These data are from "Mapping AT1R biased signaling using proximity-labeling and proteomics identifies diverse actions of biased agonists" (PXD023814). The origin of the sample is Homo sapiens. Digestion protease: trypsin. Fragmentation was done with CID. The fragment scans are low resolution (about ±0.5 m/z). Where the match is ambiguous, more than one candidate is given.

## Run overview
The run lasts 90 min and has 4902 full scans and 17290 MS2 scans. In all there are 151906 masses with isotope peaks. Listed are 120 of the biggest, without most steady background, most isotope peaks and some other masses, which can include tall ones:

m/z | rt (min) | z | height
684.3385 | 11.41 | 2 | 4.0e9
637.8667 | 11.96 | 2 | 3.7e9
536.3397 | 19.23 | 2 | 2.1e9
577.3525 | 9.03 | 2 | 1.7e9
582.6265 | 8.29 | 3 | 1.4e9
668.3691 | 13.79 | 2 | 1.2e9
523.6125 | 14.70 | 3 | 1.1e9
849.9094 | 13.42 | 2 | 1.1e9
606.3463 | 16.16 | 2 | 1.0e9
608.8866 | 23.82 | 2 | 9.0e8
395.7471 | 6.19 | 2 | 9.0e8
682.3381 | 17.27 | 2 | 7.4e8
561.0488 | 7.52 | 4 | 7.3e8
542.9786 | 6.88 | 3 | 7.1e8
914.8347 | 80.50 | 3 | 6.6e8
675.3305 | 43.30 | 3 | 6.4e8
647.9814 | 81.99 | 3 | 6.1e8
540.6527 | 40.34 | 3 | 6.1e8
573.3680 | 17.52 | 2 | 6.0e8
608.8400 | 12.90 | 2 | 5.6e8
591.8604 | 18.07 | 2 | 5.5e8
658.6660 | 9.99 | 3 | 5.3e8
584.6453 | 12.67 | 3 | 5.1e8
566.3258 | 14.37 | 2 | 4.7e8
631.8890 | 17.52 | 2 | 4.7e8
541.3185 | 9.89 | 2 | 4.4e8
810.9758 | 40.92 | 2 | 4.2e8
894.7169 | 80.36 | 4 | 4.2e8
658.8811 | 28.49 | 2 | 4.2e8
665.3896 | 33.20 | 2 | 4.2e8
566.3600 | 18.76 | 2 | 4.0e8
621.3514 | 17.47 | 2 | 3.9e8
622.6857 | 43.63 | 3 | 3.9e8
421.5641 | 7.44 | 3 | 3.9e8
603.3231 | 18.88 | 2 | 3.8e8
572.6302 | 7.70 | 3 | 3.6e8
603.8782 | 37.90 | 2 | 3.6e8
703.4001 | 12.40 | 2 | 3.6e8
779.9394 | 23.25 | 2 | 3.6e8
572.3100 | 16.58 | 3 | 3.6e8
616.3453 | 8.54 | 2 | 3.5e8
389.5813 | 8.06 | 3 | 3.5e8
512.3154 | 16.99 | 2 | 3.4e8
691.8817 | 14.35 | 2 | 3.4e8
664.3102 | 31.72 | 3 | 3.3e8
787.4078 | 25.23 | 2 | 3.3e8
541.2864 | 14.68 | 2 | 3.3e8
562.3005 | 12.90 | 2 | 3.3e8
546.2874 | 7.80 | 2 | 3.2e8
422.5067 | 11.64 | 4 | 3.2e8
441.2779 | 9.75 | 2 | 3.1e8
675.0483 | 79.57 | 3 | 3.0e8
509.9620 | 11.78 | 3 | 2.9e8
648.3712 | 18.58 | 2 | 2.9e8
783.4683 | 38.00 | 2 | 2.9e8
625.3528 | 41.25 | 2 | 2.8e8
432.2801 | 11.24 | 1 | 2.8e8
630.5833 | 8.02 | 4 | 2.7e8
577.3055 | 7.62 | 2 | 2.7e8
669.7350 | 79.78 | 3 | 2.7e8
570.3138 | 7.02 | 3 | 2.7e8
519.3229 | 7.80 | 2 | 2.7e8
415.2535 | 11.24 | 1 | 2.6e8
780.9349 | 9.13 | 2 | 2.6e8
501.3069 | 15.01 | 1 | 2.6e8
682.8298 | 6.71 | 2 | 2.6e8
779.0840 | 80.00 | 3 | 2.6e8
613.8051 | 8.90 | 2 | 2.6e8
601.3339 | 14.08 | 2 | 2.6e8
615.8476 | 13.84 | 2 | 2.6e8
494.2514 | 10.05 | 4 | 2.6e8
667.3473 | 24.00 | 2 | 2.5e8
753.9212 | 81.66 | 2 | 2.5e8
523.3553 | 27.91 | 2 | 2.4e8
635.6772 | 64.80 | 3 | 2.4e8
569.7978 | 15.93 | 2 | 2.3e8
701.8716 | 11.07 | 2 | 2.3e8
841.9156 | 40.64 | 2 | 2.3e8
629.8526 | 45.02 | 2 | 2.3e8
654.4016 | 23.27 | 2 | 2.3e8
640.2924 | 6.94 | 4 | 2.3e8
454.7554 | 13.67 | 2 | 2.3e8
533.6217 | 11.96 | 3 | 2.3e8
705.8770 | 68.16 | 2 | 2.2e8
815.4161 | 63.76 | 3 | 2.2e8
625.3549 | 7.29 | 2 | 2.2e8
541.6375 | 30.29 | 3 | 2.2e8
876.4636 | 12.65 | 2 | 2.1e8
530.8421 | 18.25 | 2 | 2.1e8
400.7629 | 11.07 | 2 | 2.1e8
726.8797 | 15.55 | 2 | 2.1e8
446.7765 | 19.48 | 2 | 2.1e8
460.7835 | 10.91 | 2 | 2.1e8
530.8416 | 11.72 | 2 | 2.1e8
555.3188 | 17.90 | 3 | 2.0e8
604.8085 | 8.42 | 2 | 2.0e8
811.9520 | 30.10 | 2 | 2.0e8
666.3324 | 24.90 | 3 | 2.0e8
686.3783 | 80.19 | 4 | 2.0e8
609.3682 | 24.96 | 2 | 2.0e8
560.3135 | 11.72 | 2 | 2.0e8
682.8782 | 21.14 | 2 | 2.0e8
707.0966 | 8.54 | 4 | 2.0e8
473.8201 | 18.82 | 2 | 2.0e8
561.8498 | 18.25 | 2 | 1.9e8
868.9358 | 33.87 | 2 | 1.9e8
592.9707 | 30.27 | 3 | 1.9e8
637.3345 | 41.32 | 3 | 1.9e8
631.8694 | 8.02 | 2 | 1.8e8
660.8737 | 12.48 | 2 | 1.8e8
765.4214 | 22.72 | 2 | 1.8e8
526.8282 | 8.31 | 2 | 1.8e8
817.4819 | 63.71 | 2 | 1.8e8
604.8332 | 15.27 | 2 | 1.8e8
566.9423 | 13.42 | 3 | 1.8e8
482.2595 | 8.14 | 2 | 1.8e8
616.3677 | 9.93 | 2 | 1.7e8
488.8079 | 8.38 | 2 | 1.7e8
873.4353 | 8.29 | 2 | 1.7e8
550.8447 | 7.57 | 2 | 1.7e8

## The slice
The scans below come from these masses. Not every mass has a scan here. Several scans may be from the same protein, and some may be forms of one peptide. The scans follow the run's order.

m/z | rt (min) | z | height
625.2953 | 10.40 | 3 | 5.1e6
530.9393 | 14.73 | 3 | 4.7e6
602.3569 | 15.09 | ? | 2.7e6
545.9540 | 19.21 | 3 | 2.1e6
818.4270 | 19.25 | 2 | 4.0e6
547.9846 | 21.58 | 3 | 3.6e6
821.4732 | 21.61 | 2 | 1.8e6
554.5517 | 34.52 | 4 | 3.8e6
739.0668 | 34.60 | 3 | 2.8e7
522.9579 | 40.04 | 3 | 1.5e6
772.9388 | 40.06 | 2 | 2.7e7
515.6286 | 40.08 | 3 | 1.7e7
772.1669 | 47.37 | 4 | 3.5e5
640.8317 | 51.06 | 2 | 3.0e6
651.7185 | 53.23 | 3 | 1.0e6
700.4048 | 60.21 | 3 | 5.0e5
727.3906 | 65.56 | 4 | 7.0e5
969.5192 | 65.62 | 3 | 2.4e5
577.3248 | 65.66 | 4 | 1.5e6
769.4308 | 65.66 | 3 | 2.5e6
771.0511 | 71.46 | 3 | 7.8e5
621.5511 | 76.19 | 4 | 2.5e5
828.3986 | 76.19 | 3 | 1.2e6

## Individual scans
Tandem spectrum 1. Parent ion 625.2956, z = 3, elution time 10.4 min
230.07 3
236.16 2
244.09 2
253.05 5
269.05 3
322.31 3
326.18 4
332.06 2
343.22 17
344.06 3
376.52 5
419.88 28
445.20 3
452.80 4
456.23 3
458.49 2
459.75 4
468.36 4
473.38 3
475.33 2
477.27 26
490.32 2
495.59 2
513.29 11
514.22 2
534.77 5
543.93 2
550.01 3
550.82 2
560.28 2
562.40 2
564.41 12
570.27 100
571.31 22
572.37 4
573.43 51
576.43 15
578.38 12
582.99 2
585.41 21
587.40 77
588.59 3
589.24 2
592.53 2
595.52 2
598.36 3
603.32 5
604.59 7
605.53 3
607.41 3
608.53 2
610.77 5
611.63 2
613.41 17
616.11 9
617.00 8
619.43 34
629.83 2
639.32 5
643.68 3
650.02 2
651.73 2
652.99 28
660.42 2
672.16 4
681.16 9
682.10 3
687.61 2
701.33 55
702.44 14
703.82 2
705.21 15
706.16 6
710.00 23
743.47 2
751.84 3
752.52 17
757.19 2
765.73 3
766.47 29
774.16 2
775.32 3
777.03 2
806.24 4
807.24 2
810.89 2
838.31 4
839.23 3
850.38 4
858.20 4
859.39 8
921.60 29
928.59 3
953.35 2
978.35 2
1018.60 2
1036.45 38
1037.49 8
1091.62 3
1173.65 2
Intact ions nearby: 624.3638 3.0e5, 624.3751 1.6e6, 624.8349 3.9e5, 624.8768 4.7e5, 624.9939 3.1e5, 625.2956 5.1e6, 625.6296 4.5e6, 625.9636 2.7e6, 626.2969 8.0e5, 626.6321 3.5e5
Labelled peaks: y3 = 343.22, y4 = 456.23, y5 = 513.29, y6 = 570.27, y7 = 701.33, y8 = 838.31, y8++ = 419.88, y9 = 953.35, y10++ = 534.77, y11++ = 585.41, b3 = 445.20, b5 = 705.21, b7 = 921.60, b8 = 1036.45, b9++ = 587.40, b10++ = 652.99, b11++ = 681.16, b12++ = 710.00, b9-H2O++ = 578.38, y9++ or y13+++ = 477.27, b4 or y11-H2O++ = 576.43, p-H2O+++ = 619.43, y5 isotope = 514.22, y6 isotope = 571.31, y7 isotope = 702.44, b5 isotope = 706.16, y8 isotope = 839.23, b8 isotope = 1037.49
What it could be:
1. (+229.16)-GGTMETDDHMGGIPAR, 99%

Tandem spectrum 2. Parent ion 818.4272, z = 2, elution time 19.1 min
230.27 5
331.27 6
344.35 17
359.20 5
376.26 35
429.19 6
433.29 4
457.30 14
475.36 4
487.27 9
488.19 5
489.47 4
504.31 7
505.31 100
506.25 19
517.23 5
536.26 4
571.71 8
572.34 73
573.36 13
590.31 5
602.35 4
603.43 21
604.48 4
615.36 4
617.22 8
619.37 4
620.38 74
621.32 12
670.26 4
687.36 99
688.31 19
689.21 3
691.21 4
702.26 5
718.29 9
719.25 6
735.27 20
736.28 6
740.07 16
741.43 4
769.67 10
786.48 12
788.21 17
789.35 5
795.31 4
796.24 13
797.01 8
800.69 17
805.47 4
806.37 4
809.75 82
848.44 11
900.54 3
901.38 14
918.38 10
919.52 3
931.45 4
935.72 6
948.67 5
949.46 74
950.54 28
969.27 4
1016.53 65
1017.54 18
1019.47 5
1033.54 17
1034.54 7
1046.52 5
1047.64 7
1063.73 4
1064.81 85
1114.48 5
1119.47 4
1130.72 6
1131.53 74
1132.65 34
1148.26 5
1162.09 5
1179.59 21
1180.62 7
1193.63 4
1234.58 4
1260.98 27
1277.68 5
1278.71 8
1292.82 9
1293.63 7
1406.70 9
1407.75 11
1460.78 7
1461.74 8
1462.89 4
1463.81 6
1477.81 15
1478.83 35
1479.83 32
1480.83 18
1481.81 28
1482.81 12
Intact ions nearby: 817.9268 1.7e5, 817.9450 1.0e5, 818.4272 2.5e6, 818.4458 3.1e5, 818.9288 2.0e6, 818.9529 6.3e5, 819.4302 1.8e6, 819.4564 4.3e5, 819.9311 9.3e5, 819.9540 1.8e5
Labelled peaks: y1 = 376.26, y2 = 505.31, y3 = 620.38, y4 = 735.27, y5 = 848.44, y6 = 949.46, y6++ = 475.36, y8 = 1179.59, y8++ = 590.31, y9 = 1292.82, b1 = 344.35, b2 = 457.30, b3 = 572.34, b4 = 687.36, b6 = 901.38, b7 = 1016.53, b8 = 1131.53, y1-NH3 = 359.20, y2-H2O = 487.27, y3-H2O = 602.35, y3-NH3 = 603.43, y4-NH3 = 718.29, y6-H2O = 931.45, y7-H2O = 1046.52, b4-NH3 = 670.26, b8-NH3 = 1114.48, p-H2O++ = 809.75, y2 isotope = 506.25, b3 isotope = 573.36, y3-NH3 isotope = 604.48, y3 isotope = 621.32, b4 isotope = 688.31, y4 isotope = 736.28, y6 isotope = 950.54, b7 isotope = 1017.54, b8 isotope = 1132.65, y8 isotope = 1180.62, y9 isotope = 1293.63
What it could be:
1. (+229.16)-NLDDTIDDEK(+229.16), 99%

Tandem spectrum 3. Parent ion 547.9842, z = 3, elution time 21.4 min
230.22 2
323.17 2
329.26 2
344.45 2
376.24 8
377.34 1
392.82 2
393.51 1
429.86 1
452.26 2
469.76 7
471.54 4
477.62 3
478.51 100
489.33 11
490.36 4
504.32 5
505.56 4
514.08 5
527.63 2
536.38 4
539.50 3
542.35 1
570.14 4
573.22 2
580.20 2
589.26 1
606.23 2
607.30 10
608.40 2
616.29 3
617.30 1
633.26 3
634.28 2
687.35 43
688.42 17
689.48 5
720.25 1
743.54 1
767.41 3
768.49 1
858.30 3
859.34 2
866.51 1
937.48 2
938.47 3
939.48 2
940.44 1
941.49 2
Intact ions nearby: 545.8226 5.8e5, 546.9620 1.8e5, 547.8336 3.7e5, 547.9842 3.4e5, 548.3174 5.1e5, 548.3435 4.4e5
Labelled peaks: y1 = 376.24, y2 = 504.32, y3 = 633.26, y5 = 858.30, y6++ = 478.51, b5 = 687.35, y6-NH3 = 938.47, y1 isotope = 377.34, b5 isotope = 688.42, y5 isotope = 859.34, y6-NH3 isotope = 939.48
What it could be:
1. (+229.16)-MLAAAPPQEQK(+229.16), 99%

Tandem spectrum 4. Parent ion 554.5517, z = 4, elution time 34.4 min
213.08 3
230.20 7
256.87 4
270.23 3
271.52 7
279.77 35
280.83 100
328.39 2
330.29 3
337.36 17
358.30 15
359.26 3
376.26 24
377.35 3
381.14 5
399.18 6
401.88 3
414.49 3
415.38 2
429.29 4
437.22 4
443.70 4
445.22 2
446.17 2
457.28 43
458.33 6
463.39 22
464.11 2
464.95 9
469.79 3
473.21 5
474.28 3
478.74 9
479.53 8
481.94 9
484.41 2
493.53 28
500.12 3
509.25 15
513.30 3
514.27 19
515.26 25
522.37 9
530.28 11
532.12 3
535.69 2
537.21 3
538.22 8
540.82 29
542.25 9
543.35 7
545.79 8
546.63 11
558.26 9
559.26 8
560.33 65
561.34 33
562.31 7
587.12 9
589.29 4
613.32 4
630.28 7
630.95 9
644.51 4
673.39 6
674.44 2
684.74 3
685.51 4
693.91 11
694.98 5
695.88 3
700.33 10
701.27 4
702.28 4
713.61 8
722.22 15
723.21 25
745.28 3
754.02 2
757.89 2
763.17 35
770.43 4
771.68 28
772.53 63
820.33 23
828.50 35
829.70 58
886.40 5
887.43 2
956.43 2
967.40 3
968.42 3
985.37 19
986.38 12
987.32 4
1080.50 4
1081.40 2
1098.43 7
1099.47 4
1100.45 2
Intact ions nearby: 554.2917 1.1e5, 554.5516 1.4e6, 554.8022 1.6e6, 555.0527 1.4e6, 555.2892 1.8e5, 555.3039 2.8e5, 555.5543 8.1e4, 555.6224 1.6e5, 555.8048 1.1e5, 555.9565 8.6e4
Labelled peaks: y1 = 376.26, y2 = 463.39, y3 = 560.33, y3++ = 280.83, y4 = 673.39, y4++ = 337.36, y5 = 772.53, y7++ = 464.95, y9++ = 587.12, y12++ = 723.21, b2 = 457.28, b3 = 558.26, b3++ = 279.77, b5 = 770.43, b7 = 956.43, b7++ = 478.74, b8++ = 522.37, b11++ = 693.91, b12++ = 722.22, b14++ = 828.50, b13-H2O++ = 763.17, a1 = 330.29, a2 = 429.29, a3 = 530.28, b1 or y1-H2O = 358.30, y14++ or y6 = 829.70, y1 isotope = 377.35, b2 isotope = 458.33, y4 isotope = 674.44
What it could be:
1. (+229.16)-QVTPDGESDEVGVIPSK(+229.16), 99%

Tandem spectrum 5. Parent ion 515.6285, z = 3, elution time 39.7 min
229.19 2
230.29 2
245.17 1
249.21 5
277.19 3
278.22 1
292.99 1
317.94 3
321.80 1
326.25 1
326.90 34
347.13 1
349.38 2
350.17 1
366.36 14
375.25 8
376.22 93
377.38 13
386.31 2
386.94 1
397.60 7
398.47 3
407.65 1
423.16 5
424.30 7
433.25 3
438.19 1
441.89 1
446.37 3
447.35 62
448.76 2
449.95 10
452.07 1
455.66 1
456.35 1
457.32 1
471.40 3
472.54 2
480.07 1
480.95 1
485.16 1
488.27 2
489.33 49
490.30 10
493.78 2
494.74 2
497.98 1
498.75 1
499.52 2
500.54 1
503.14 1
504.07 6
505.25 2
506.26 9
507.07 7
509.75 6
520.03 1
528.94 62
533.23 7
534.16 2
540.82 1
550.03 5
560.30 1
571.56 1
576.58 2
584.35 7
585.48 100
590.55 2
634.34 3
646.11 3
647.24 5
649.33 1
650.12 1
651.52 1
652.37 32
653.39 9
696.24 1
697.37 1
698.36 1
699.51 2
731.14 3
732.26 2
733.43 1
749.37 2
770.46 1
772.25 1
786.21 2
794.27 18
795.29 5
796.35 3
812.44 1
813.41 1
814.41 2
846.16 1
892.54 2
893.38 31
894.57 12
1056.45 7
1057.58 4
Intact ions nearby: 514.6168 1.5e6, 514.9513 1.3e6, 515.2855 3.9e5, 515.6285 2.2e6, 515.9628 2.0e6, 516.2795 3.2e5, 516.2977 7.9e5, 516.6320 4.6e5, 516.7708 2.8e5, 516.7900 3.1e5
Labelled peaks: y1 = 376.22, y2 = 489.33, y3 = 652.37, y3++ = 326.90, y5++ = 449.95, b4 = 647.24, b5 = 794.27, b5++ = 397.60, b6 = 893.38, b6++ = 447.35, b7 = 1056.45, b7++ = 528.94, b8++ = 585.48, y3-H2O = 634.34, y1 isotope = 377.38, y2 isotope = 490.30, y3 isotope = 653.39, b5 isotope = 795.29, b6 isotope = 894.57, b7 isotope = 1057.58
What it could be:
1. (+229.16)-NTSDFVYLK(+229.16), 99%

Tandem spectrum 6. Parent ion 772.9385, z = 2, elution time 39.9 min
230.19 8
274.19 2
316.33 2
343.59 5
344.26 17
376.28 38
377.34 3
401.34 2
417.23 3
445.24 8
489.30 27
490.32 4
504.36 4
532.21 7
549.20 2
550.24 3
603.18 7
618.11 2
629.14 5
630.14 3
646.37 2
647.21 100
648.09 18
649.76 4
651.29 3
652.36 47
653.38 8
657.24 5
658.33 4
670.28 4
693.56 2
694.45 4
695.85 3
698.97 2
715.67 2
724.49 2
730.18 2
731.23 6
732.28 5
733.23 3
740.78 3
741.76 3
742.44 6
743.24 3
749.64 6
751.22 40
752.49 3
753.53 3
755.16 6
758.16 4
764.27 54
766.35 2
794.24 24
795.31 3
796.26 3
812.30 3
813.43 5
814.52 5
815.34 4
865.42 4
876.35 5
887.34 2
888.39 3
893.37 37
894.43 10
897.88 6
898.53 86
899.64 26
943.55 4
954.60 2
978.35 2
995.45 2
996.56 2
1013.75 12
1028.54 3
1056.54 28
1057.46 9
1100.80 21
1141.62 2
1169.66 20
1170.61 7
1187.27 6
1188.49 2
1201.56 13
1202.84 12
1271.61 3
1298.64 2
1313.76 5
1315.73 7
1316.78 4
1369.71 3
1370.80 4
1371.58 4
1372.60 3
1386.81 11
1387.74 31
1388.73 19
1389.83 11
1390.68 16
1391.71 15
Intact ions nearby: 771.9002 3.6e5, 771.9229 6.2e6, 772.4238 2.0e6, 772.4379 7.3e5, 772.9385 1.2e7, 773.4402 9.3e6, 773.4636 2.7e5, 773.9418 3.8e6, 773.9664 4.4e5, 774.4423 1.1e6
The same neutral mass as scan 5, at another charge and at about the same time. Recurring here: that scan's b4, b5, b6, b7, y1, y2 and y3.
Labelled peaks: y1 = 376.28, y2 = 489.30, y3 = 652.36, y4 = 751.22, y5 = 898.53, y6 = 1013.75, y7 = 1100.80, y8 = 1201.56, b1 = 344.26, b2 = 445.24, b3 = 532.21, b4 = 647.21, b5 = 794.24, b6 = 893.37, b7 = 1056.54, b8 = 1169.66, y6-H2O = 995.45, y6-NH3 = 996.56, b6-NH3 = 876.35, a2 = 417.23, a3 = 504.36, p-H2O++ = 764.27, y1 isotope = 377.34, y2 isotope = 490.32, b4 isotope = 648.09, y3 isotope = 653.38, b5 isotope = 795.31, b6 isotope = 894.43, y5 isotope = 899.64, b7 isotope = 1057.46, b8 isotope = 1170.61
What it could be:
1. (+229.16)-NTSDFVYLK(+229.16), 99%

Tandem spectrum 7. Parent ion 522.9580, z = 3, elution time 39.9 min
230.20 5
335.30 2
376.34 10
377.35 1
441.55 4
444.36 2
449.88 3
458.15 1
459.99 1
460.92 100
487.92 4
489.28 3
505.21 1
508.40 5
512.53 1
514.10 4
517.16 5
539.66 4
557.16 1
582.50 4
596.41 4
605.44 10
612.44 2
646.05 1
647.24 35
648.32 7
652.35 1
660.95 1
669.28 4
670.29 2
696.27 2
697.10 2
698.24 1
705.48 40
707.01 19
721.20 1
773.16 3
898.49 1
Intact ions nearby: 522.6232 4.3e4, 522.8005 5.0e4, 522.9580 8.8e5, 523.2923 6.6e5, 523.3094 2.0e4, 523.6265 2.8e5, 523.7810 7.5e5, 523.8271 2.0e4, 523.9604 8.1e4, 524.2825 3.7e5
Labelled peaks: y2 = 489.28, b4 = 669.28, b7++ = 539.66, b8++ = 596.41, y1 or y4++ = 376.34, p-H2O+++ = 517.16, b4 isotope = 670.29
What it could be:
1. (+229.16)-NTSDFVYLK(+229.16), carrying a sodium ion in place of a proton (+21.982 Da) at an undetermined site, 40%

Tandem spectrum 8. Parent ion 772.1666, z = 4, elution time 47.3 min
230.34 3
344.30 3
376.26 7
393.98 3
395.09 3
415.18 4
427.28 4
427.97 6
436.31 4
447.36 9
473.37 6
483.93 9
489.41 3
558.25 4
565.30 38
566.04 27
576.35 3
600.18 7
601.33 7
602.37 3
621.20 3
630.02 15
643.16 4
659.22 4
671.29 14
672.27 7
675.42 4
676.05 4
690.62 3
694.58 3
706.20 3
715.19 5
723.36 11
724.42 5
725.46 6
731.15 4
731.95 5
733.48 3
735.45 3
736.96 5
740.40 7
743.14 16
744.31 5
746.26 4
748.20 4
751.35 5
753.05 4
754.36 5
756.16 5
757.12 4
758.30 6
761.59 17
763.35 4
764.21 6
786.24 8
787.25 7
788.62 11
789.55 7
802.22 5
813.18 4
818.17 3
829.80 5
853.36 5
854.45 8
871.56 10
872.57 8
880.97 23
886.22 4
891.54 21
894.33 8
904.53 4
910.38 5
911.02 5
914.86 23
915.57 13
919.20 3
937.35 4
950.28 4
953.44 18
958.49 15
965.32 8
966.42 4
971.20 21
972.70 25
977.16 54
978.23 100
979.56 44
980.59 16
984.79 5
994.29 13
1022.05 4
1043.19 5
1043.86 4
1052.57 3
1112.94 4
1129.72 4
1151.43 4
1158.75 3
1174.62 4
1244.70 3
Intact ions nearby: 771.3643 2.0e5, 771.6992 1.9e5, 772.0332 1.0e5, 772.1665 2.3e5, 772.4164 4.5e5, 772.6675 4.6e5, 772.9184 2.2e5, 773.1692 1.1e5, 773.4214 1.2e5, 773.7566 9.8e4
Labelled peaks: y1 = 376.26, y2 = 447.36, y3 = 576.35, y6++ = 483.93, y7 = 1129.72, y7++ = 565.30, y8++ = 630.02, y10++ = 743.14, y21+++ = 891.54, b1 = 344.30, b2 = 415.18, b4 = 600.18, b5 = 671.29, b7 = 871.56, b19+++ = 788.62, b7-NH3 = 854.45, y4 or b12++ = 723.36, b15++ or y22+++ = 914.86, b5 isotope = 672.27
What it could be:
1. (+229.16)-NAGQAVTIVAQYRPEEYSRFEAK(+229.16), 99%

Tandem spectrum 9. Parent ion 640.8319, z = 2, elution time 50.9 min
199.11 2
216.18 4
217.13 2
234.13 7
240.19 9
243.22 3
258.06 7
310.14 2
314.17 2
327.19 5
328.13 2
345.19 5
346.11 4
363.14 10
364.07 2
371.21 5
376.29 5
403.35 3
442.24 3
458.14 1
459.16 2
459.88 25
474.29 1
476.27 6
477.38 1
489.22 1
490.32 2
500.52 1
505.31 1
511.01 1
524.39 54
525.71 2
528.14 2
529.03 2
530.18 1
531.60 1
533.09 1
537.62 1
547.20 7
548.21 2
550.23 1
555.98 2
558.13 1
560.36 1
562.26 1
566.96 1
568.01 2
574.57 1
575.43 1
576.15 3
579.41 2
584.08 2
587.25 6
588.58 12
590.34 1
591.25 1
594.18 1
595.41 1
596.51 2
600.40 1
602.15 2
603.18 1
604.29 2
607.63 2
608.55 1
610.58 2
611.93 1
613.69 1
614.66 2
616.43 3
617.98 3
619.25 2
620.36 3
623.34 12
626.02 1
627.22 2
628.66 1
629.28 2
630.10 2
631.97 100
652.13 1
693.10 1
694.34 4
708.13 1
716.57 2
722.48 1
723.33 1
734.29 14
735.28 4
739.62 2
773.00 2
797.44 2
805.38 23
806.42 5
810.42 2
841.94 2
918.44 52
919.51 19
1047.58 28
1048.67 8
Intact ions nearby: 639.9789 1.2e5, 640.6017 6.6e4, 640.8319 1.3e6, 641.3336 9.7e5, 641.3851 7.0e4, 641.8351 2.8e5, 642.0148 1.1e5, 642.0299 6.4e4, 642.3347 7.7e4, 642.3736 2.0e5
Labelled peaks: y2 = 234.13, y3 = 363.14, y4 = 476.27, y5 = 547.20, y6 = 694.34, b1 = 345.19, b3 = 587.25, b4 = 734.29, b5 = 805.38, b6 = 918.44, b7 = 1047.58, y4-NH3 = 459.16, p-H2O++ = 631.97, y3 isotope = 364.07, y4 isotope = 477.38, y5 isotope = 548.21, b4 isotope = 735.28, b5 isotope = 806.42, b6 isotope = 919.51, b7 isotope = 1048.67
What it could be:
1. (+229.16)-DELFALEQS, 99%

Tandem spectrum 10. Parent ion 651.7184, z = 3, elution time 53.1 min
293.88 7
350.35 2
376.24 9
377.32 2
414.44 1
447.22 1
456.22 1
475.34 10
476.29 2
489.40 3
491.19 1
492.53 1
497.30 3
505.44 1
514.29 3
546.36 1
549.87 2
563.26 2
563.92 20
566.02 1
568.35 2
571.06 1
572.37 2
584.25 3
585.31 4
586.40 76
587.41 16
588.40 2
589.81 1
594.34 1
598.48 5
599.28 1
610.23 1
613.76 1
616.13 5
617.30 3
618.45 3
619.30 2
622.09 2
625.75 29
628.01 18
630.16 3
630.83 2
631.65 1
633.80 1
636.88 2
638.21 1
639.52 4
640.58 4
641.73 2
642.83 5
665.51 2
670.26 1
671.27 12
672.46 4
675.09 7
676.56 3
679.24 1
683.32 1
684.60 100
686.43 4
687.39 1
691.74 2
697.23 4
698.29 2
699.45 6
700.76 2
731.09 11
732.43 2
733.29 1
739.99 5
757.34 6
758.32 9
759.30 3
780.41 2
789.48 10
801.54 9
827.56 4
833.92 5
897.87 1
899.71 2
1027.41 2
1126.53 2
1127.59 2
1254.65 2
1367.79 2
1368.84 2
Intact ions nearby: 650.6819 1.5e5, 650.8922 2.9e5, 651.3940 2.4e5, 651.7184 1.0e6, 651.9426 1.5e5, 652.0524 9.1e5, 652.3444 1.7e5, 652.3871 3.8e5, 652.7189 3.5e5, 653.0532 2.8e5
Labelled peaks: y1 = 376.24, y2 = 489.40, y3 = 586.40, y3++ = 293.88, y4 = 699.45, y4++ = 350.35, y5 = 827.56, y9++ = 598.48, y12++ = 739.99, b3 = 475.34, b5 = 671.27, b6 = 758.32, b9++ = 514.29, b10++ = 563.92, b11++ = 628.01, b12 = 1367.79, b12++ = 684.60, b14++ = 789.48, y12-H2O++ = 731.09, y1 isotope = 377.32, b3 isotope = 476.29, y3 isotope = 587.41, b5 isotope = 672.46, b6 isotope = 759.30, b12 isotope = 1368.84
What it could be:
1. (+229.16)-SASPVSPDGVQIPLK(+229.16), 99%

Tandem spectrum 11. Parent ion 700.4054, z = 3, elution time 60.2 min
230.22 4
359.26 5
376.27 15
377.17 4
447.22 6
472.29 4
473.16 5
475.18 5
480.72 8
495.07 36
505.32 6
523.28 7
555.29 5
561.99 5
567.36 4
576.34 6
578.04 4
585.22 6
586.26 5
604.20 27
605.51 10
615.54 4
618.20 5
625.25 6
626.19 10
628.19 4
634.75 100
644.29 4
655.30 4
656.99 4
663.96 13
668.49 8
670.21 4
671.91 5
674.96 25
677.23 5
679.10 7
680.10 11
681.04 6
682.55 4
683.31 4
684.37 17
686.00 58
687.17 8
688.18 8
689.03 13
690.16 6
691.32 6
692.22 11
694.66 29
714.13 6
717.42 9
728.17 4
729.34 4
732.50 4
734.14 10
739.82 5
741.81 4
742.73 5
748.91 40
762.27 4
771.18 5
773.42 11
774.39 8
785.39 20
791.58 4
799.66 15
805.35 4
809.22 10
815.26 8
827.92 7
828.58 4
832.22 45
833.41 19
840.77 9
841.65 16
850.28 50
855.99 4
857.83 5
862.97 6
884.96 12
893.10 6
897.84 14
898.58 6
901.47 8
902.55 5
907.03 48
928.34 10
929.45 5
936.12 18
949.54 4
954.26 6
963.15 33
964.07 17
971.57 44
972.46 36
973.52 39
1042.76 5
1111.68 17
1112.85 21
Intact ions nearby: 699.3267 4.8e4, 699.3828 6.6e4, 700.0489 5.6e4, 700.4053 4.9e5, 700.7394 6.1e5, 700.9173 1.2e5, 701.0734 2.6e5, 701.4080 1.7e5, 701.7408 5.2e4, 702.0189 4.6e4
Labelled peaks: y7 = 773.42, y8 = 901.47, y10 = 1111.68, y11++ = 634.75, y13++ = 748.91, y16++ = 907.03, b3 = 475.18, b4 = 604.20, b5 = 717.42, b6 = 832.22, b7++ = 495.07, b10++ = 663.96, b13++ = 799.66, b14++ = 850.28, b16++ = 963.15, a3 = 447.22, b11++ or y12++ = 692.22, p-H2O+++ = 694.66, b6 isotope = 833.41, y8 isotope = 902.55
What it could be:
1. (+229.16)-GTSELDRPLQGTLTLLR, 99%

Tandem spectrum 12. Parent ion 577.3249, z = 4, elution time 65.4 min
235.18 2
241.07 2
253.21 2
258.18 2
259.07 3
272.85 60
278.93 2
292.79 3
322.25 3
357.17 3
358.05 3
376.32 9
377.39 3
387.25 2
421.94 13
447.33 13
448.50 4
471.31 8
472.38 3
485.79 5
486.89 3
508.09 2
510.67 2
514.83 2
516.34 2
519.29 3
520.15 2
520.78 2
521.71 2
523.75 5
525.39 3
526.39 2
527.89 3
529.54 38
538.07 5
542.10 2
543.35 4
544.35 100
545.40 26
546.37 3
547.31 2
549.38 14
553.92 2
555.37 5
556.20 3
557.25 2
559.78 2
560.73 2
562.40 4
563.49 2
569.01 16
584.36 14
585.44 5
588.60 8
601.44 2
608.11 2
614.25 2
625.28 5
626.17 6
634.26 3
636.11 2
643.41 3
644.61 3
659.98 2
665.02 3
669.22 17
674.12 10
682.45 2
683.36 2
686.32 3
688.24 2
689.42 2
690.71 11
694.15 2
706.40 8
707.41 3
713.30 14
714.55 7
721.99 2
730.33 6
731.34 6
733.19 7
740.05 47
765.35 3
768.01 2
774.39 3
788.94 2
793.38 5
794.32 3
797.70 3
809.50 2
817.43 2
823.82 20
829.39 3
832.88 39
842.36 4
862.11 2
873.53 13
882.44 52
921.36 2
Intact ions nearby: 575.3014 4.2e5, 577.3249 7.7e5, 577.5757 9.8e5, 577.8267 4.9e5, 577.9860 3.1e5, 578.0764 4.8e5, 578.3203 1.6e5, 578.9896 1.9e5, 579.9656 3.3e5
Labelled peaks: y1 = 376.32, y2 = 447.33, y3 = 544.35, y3++ = 272.85, y4 = 643.41, y10++ = 669.22, b2 = 471.31, b3 = 584.36, b4 = 713.30, b5++ = 421.94, b7++ = 529.54, b12++ = 832.88, b13++ = 882.44, b10-H2O++ = 674.12, y1 isotope = 377.39, y2 isotope = 448.50, b2 isotope = 472.38, y3 isotope = 545.40, b3 isotope = 585.44
What it could be:
1. (+229.16)-QIIEEQSGSYIWVPAK(+229.16), 99%

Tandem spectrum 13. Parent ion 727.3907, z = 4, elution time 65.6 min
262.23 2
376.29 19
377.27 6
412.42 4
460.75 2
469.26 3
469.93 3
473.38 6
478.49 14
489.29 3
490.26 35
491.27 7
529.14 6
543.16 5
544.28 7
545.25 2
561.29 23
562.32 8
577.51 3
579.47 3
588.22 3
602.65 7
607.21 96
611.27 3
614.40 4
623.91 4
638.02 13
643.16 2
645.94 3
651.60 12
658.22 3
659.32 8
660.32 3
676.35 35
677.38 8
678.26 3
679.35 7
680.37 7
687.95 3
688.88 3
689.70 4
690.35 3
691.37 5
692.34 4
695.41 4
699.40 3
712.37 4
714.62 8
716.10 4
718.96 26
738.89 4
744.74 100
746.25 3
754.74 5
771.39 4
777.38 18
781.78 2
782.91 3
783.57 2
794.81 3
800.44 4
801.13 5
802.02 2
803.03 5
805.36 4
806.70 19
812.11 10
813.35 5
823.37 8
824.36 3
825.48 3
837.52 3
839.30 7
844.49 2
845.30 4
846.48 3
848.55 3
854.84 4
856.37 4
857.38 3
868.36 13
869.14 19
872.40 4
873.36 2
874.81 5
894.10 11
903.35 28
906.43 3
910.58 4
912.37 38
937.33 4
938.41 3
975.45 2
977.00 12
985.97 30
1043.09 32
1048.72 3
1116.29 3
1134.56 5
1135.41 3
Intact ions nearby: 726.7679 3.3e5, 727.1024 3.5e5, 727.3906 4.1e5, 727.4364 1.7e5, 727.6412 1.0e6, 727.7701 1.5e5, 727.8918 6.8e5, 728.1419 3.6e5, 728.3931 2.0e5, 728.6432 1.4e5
Labelled peaks: y1 = 376.29, y2 = 490.26, y3 = 561.29, y4 = 676.35, y5 = 823.37, y15+++ = 651.60, b4 = 614.40, b7 = 856.37, b8++ = 478.49, b10++ = 607.21, b14++ = 812.11, b15++ = 868.36, b16++ = 912.37, b17++ = 985.97, y5-H2O = 805.36, b16-H2O++ or b16-NH3++ = 903.35, y1 isotope = 377.27, y2 isotope = 491.27, y3 isotope = 562.32, y4 isotope = 677.38, y5 isotope = 824.36
What it could be:
1. (+229.16)-LAAEAGNVTRPPTDLSFNFDANK(+229.16), 99%

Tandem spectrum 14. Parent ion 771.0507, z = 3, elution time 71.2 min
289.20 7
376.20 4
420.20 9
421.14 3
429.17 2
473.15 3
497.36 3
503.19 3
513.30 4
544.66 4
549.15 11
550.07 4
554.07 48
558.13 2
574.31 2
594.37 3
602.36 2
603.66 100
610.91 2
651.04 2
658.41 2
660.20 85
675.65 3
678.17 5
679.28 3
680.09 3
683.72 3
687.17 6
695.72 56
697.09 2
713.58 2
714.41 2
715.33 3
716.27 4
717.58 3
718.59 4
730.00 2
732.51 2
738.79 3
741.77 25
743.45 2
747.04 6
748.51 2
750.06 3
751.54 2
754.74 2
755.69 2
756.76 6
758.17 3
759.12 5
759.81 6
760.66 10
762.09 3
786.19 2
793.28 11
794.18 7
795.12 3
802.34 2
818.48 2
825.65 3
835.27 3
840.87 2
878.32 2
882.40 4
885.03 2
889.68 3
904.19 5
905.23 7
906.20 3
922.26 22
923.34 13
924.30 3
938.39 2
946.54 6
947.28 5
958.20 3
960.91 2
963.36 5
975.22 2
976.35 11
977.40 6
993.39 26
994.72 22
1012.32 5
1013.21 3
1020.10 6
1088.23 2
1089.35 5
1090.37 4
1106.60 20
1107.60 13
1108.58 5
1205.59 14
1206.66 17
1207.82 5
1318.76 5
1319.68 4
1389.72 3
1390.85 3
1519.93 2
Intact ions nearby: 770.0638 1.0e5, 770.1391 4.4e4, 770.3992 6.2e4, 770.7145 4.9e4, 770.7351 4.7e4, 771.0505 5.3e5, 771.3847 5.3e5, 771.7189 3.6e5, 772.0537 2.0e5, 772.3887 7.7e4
Labelled peaks: y2 = 289.20, y3 = 420.20, y4 = 549.15, y5 = 678.17, y6 = 793.28, y7 = 922.26, y8 = 993.39, y9++ = 554.07, b3 = 513.30, b5 = 715.33, b11 = 1389.72, b11++ = 695.72, b15++ = 946.54, y8-NH3 = 976.35, b9++ or y10++ = 603.66, b10++ or y11++ = 660.20, b8 or y9 = 1106.60, y10 or b9 = 1205.59, y3 isotope = 421.14, y4 isotope = 550.07, y6 isotope = 794.18, y7 isotope = 923.34, y8-NH3 isotope = 977.40, b11 isotope = 1390.85
What it could be:
1. (+229.16)-VALSDYDLVLAEDEEMNR, 99%

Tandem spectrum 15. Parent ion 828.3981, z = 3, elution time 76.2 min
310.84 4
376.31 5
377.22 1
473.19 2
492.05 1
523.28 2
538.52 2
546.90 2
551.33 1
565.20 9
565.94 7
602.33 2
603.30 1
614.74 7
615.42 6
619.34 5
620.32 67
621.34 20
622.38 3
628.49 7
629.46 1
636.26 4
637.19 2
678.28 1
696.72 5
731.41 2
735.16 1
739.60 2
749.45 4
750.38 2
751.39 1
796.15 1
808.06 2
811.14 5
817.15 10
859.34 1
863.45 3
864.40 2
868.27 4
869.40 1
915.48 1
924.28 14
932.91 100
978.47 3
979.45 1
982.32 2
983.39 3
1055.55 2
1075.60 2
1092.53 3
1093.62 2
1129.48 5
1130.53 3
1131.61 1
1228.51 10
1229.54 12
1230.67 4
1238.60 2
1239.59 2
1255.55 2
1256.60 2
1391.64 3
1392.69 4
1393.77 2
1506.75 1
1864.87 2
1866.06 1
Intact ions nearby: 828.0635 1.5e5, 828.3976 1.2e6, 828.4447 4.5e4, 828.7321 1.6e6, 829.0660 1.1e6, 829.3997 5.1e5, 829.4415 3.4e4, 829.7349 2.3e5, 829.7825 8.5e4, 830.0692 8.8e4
Labelled peaks: y1 = 376.31, y2 = 523.28, y3 = 620.32, y3++ = 310.84, y4 = 749.45, y5 = 863.45, y6 = 978.47, y7 = 1092.53, y7++ = 546.90, y8++ = 628.49, b5 = 982.32, b6 = 1129.48, b6++ = 565.20, b7 = 1228.51, b7++ = 614.74, b8 = 1391.64, y3-H2O = 602.33, y7-NH3 = 1075.60, y8-NH3 = 1238.60, y8-H2O++ = 619.34, y1 isotope = 377.22, y3-H2O isotope = 603.30, y3 isotope = 621.34, y4 isotope = 750.38, y5 isotope = 864.40, y6 isotope = 979.45, y7 isotope = 1093.62, b6 isotope = 1130.53
What it could be:
1. (+229.16)-YC(+57.02)WENFVYNDNEPFK(+229.16), 99%

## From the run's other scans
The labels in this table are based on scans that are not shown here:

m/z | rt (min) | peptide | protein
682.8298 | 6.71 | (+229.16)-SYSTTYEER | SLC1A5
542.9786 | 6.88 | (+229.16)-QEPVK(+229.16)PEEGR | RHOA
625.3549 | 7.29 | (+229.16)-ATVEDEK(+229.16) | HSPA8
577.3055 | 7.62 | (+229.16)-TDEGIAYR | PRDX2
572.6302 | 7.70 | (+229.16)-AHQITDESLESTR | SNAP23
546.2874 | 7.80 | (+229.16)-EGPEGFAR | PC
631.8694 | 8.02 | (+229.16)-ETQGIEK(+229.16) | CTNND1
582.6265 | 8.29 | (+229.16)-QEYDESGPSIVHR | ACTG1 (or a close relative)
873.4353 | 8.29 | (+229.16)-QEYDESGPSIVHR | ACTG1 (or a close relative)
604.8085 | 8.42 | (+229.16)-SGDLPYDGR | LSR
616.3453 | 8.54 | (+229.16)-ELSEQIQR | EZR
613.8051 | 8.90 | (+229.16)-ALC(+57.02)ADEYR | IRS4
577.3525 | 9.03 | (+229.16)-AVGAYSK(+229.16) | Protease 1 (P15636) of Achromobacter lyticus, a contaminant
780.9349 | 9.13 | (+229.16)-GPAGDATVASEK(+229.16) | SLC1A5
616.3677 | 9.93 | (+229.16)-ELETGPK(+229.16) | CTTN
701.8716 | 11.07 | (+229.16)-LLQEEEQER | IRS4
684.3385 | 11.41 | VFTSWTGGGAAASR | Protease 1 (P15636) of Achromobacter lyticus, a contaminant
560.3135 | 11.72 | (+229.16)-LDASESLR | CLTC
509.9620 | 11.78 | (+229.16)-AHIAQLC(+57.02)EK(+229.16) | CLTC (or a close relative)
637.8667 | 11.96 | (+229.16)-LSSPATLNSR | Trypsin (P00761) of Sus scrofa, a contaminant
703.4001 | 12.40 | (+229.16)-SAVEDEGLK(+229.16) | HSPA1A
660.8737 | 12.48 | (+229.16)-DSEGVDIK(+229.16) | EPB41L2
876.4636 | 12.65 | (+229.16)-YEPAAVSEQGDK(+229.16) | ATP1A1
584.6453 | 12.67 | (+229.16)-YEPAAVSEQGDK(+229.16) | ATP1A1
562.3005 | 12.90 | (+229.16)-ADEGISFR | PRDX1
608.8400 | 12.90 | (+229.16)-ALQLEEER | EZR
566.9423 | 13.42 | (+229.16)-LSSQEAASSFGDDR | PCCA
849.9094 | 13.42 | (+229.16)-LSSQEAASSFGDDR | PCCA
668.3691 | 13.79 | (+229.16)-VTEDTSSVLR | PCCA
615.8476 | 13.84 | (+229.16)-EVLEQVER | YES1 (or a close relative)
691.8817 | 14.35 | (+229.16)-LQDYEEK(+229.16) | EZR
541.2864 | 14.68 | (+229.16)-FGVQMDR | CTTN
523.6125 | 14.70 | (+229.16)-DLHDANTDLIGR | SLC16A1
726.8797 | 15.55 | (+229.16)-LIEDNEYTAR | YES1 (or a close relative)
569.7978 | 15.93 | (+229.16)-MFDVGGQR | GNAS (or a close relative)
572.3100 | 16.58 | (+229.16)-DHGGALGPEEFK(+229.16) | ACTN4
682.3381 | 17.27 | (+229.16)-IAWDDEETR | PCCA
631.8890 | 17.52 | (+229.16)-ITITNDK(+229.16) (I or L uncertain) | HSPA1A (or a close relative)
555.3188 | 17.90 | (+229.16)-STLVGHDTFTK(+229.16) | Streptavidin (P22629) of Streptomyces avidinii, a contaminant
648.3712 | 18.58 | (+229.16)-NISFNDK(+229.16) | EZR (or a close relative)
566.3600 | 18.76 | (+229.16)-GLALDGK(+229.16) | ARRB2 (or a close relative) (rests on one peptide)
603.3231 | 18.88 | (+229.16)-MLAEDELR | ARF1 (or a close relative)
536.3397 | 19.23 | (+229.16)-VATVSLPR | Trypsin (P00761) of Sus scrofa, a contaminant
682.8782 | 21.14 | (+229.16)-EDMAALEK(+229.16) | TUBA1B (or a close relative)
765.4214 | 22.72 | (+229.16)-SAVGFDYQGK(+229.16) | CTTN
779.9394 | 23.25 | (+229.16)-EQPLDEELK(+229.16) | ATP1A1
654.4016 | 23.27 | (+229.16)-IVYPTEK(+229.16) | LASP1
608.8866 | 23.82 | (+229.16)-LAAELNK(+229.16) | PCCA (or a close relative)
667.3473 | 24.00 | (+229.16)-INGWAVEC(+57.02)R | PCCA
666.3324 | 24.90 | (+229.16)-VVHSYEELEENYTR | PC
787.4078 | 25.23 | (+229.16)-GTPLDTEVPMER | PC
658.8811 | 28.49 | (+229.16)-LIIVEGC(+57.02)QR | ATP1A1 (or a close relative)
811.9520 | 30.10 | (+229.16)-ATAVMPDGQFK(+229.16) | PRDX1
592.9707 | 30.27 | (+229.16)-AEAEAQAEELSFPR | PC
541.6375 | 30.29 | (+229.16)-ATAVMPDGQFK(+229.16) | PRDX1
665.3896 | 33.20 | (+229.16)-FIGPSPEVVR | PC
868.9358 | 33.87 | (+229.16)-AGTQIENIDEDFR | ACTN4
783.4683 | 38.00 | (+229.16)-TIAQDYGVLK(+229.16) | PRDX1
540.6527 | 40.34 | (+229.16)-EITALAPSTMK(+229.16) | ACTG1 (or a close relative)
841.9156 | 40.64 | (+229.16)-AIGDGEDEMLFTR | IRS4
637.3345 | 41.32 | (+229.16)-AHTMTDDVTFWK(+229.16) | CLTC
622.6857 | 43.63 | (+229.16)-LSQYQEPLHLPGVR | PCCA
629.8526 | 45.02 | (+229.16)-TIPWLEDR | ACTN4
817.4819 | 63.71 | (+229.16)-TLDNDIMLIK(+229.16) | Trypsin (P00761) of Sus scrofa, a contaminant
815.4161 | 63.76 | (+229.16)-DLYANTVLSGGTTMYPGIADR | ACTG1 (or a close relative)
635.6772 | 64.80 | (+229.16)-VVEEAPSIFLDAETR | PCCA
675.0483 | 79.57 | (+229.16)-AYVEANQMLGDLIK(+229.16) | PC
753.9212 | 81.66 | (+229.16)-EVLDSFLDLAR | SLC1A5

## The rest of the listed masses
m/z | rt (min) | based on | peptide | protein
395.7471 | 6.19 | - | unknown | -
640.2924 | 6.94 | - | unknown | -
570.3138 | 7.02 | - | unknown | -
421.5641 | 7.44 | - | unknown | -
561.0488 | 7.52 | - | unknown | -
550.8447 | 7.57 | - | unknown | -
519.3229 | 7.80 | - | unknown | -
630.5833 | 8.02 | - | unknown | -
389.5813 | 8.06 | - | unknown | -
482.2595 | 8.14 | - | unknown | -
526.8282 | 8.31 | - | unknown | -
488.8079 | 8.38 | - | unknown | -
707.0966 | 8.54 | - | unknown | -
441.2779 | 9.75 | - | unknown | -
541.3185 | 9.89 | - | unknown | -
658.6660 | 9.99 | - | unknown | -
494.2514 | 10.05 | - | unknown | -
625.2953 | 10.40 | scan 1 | (+229.16)-GGTMETDDHMGGIPAR | PIP5K1A (or a close relative)
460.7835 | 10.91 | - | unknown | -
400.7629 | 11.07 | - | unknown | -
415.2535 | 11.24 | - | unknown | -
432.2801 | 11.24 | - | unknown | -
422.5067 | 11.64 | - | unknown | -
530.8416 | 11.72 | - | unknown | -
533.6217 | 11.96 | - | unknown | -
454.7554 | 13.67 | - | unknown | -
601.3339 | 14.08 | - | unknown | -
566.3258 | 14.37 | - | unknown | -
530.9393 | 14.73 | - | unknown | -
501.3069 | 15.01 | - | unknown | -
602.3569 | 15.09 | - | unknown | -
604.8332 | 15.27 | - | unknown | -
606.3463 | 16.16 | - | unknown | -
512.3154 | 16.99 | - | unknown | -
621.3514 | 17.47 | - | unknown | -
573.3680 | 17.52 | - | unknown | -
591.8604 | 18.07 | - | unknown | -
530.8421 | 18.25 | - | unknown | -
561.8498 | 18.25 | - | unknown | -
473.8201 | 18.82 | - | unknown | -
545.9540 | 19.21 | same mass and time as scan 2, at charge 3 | (+229.16)-NLDDTIDDEK(+229.16) | PABPC4 (or a close relative)
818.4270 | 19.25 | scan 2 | (+229.16)-NLDDTIDDEK(+229.16) | PABPC4 (or a close relative)
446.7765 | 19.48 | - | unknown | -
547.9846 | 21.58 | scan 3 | (+229.16)-MLAAAPPQEQK(+229.16) | PABPC4
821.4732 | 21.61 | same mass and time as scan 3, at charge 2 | (+229.16)-MLAAAPPQEQK(+229.16) | PABPC4
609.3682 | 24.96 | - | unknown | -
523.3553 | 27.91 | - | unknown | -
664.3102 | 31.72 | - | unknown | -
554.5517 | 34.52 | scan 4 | (+229.16)-QVTPDGESDEVGVIPSK(+229.16) | DLG1
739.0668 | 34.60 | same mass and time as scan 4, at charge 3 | (+229.16)-QVTPDGESDEVGVIPSK(+229.16) | DLG1
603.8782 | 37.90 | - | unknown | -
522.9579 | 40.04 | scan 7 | (+229.16)-NTSDFVYLK(+229.16) + a sodium ion in place of a proton (+21.982 Da) (site open) (only a guess) | DLG1, if the peptide is right
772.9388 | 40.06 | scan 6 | (+229.16)-NTSDFVYLK(+229.16) | DLG1
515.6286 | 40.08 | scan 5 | (+229.16)-NTSDFVYLK(+229.16) | DLG1
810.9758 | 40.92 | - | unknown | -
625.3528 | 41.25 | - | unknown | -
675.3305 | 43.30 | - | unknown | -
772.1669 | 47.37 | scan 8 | (+229.16)-NAGQAVTIVAQYRPEEYSRFEAK(+229.16) | DLG1
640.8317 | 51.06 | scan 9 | (+229.16)-DELFALEQS | FSCN1
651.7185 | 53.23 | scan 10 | (+229.16)-SASPVSPDGVQIPLK(+229.16) | RHBDF2
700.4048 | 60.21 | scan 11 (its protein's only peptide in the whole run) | (+229.16)-GTSELDRPLQGTLTLLR | USP43 (rests on one peptide)
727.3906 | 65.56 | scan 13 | (+229.16)-LAAEAGNVTRPPTDLSFNFDANK(+229.16) | DTNB
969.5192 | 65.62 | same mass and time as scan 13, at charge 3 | (+229.16)-LAAEAGNVTRPPTDLSFNFDANK(+229.16) | DTNB
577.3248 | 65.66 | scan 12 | (+229.16)-QIIEEQSGSYIWVPAK(+229.16) | DLG1
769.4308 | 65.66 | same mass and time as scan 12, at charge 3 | (+229.16)-QIIEEQSGSYIWVPAK(+229.16) | DLG1
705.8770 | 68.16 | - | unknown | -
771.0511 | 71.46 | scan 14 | (+229.16)-VALSDYDLVLAEDEEMNR | GNAI3 (or a close relative)
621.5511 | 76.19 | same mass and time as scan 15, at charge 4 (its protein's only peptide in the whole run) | (+229.16)-YC(+57.02)WENFVYNDNEPFK(+229.16) | APOBEC3C (rests on one peptide)
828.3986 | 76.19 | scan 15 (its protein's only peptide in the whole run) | (+229.16)-YC(+57.02)WENFVYNDNEPFK(+229.16) | APOBEC3C (rests on one peptide)
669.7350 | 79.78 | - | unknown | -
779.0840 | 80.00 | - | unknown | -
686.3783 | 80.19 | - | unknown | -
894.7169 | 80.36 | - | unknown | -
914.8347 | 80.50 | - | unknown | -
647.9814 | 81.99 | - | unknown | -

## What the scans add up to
- Scans 2 and 3: 2 peptides of Polyadenylate-binding protein 4 (PABPC4, Q13310). These scans cover residues 300-309 and 558-568 of its 644 residues. 1 of the peptides could also come from a close relative.
- Scans 4, 5, 6, 8 and 12: 4 peptides of Disks large homolog 1 (DLG1, Q12959). These scans cover residues 393-401, 534-556, 628-644 and 886-901 of its 904 residues. Scan 7 may belong here too.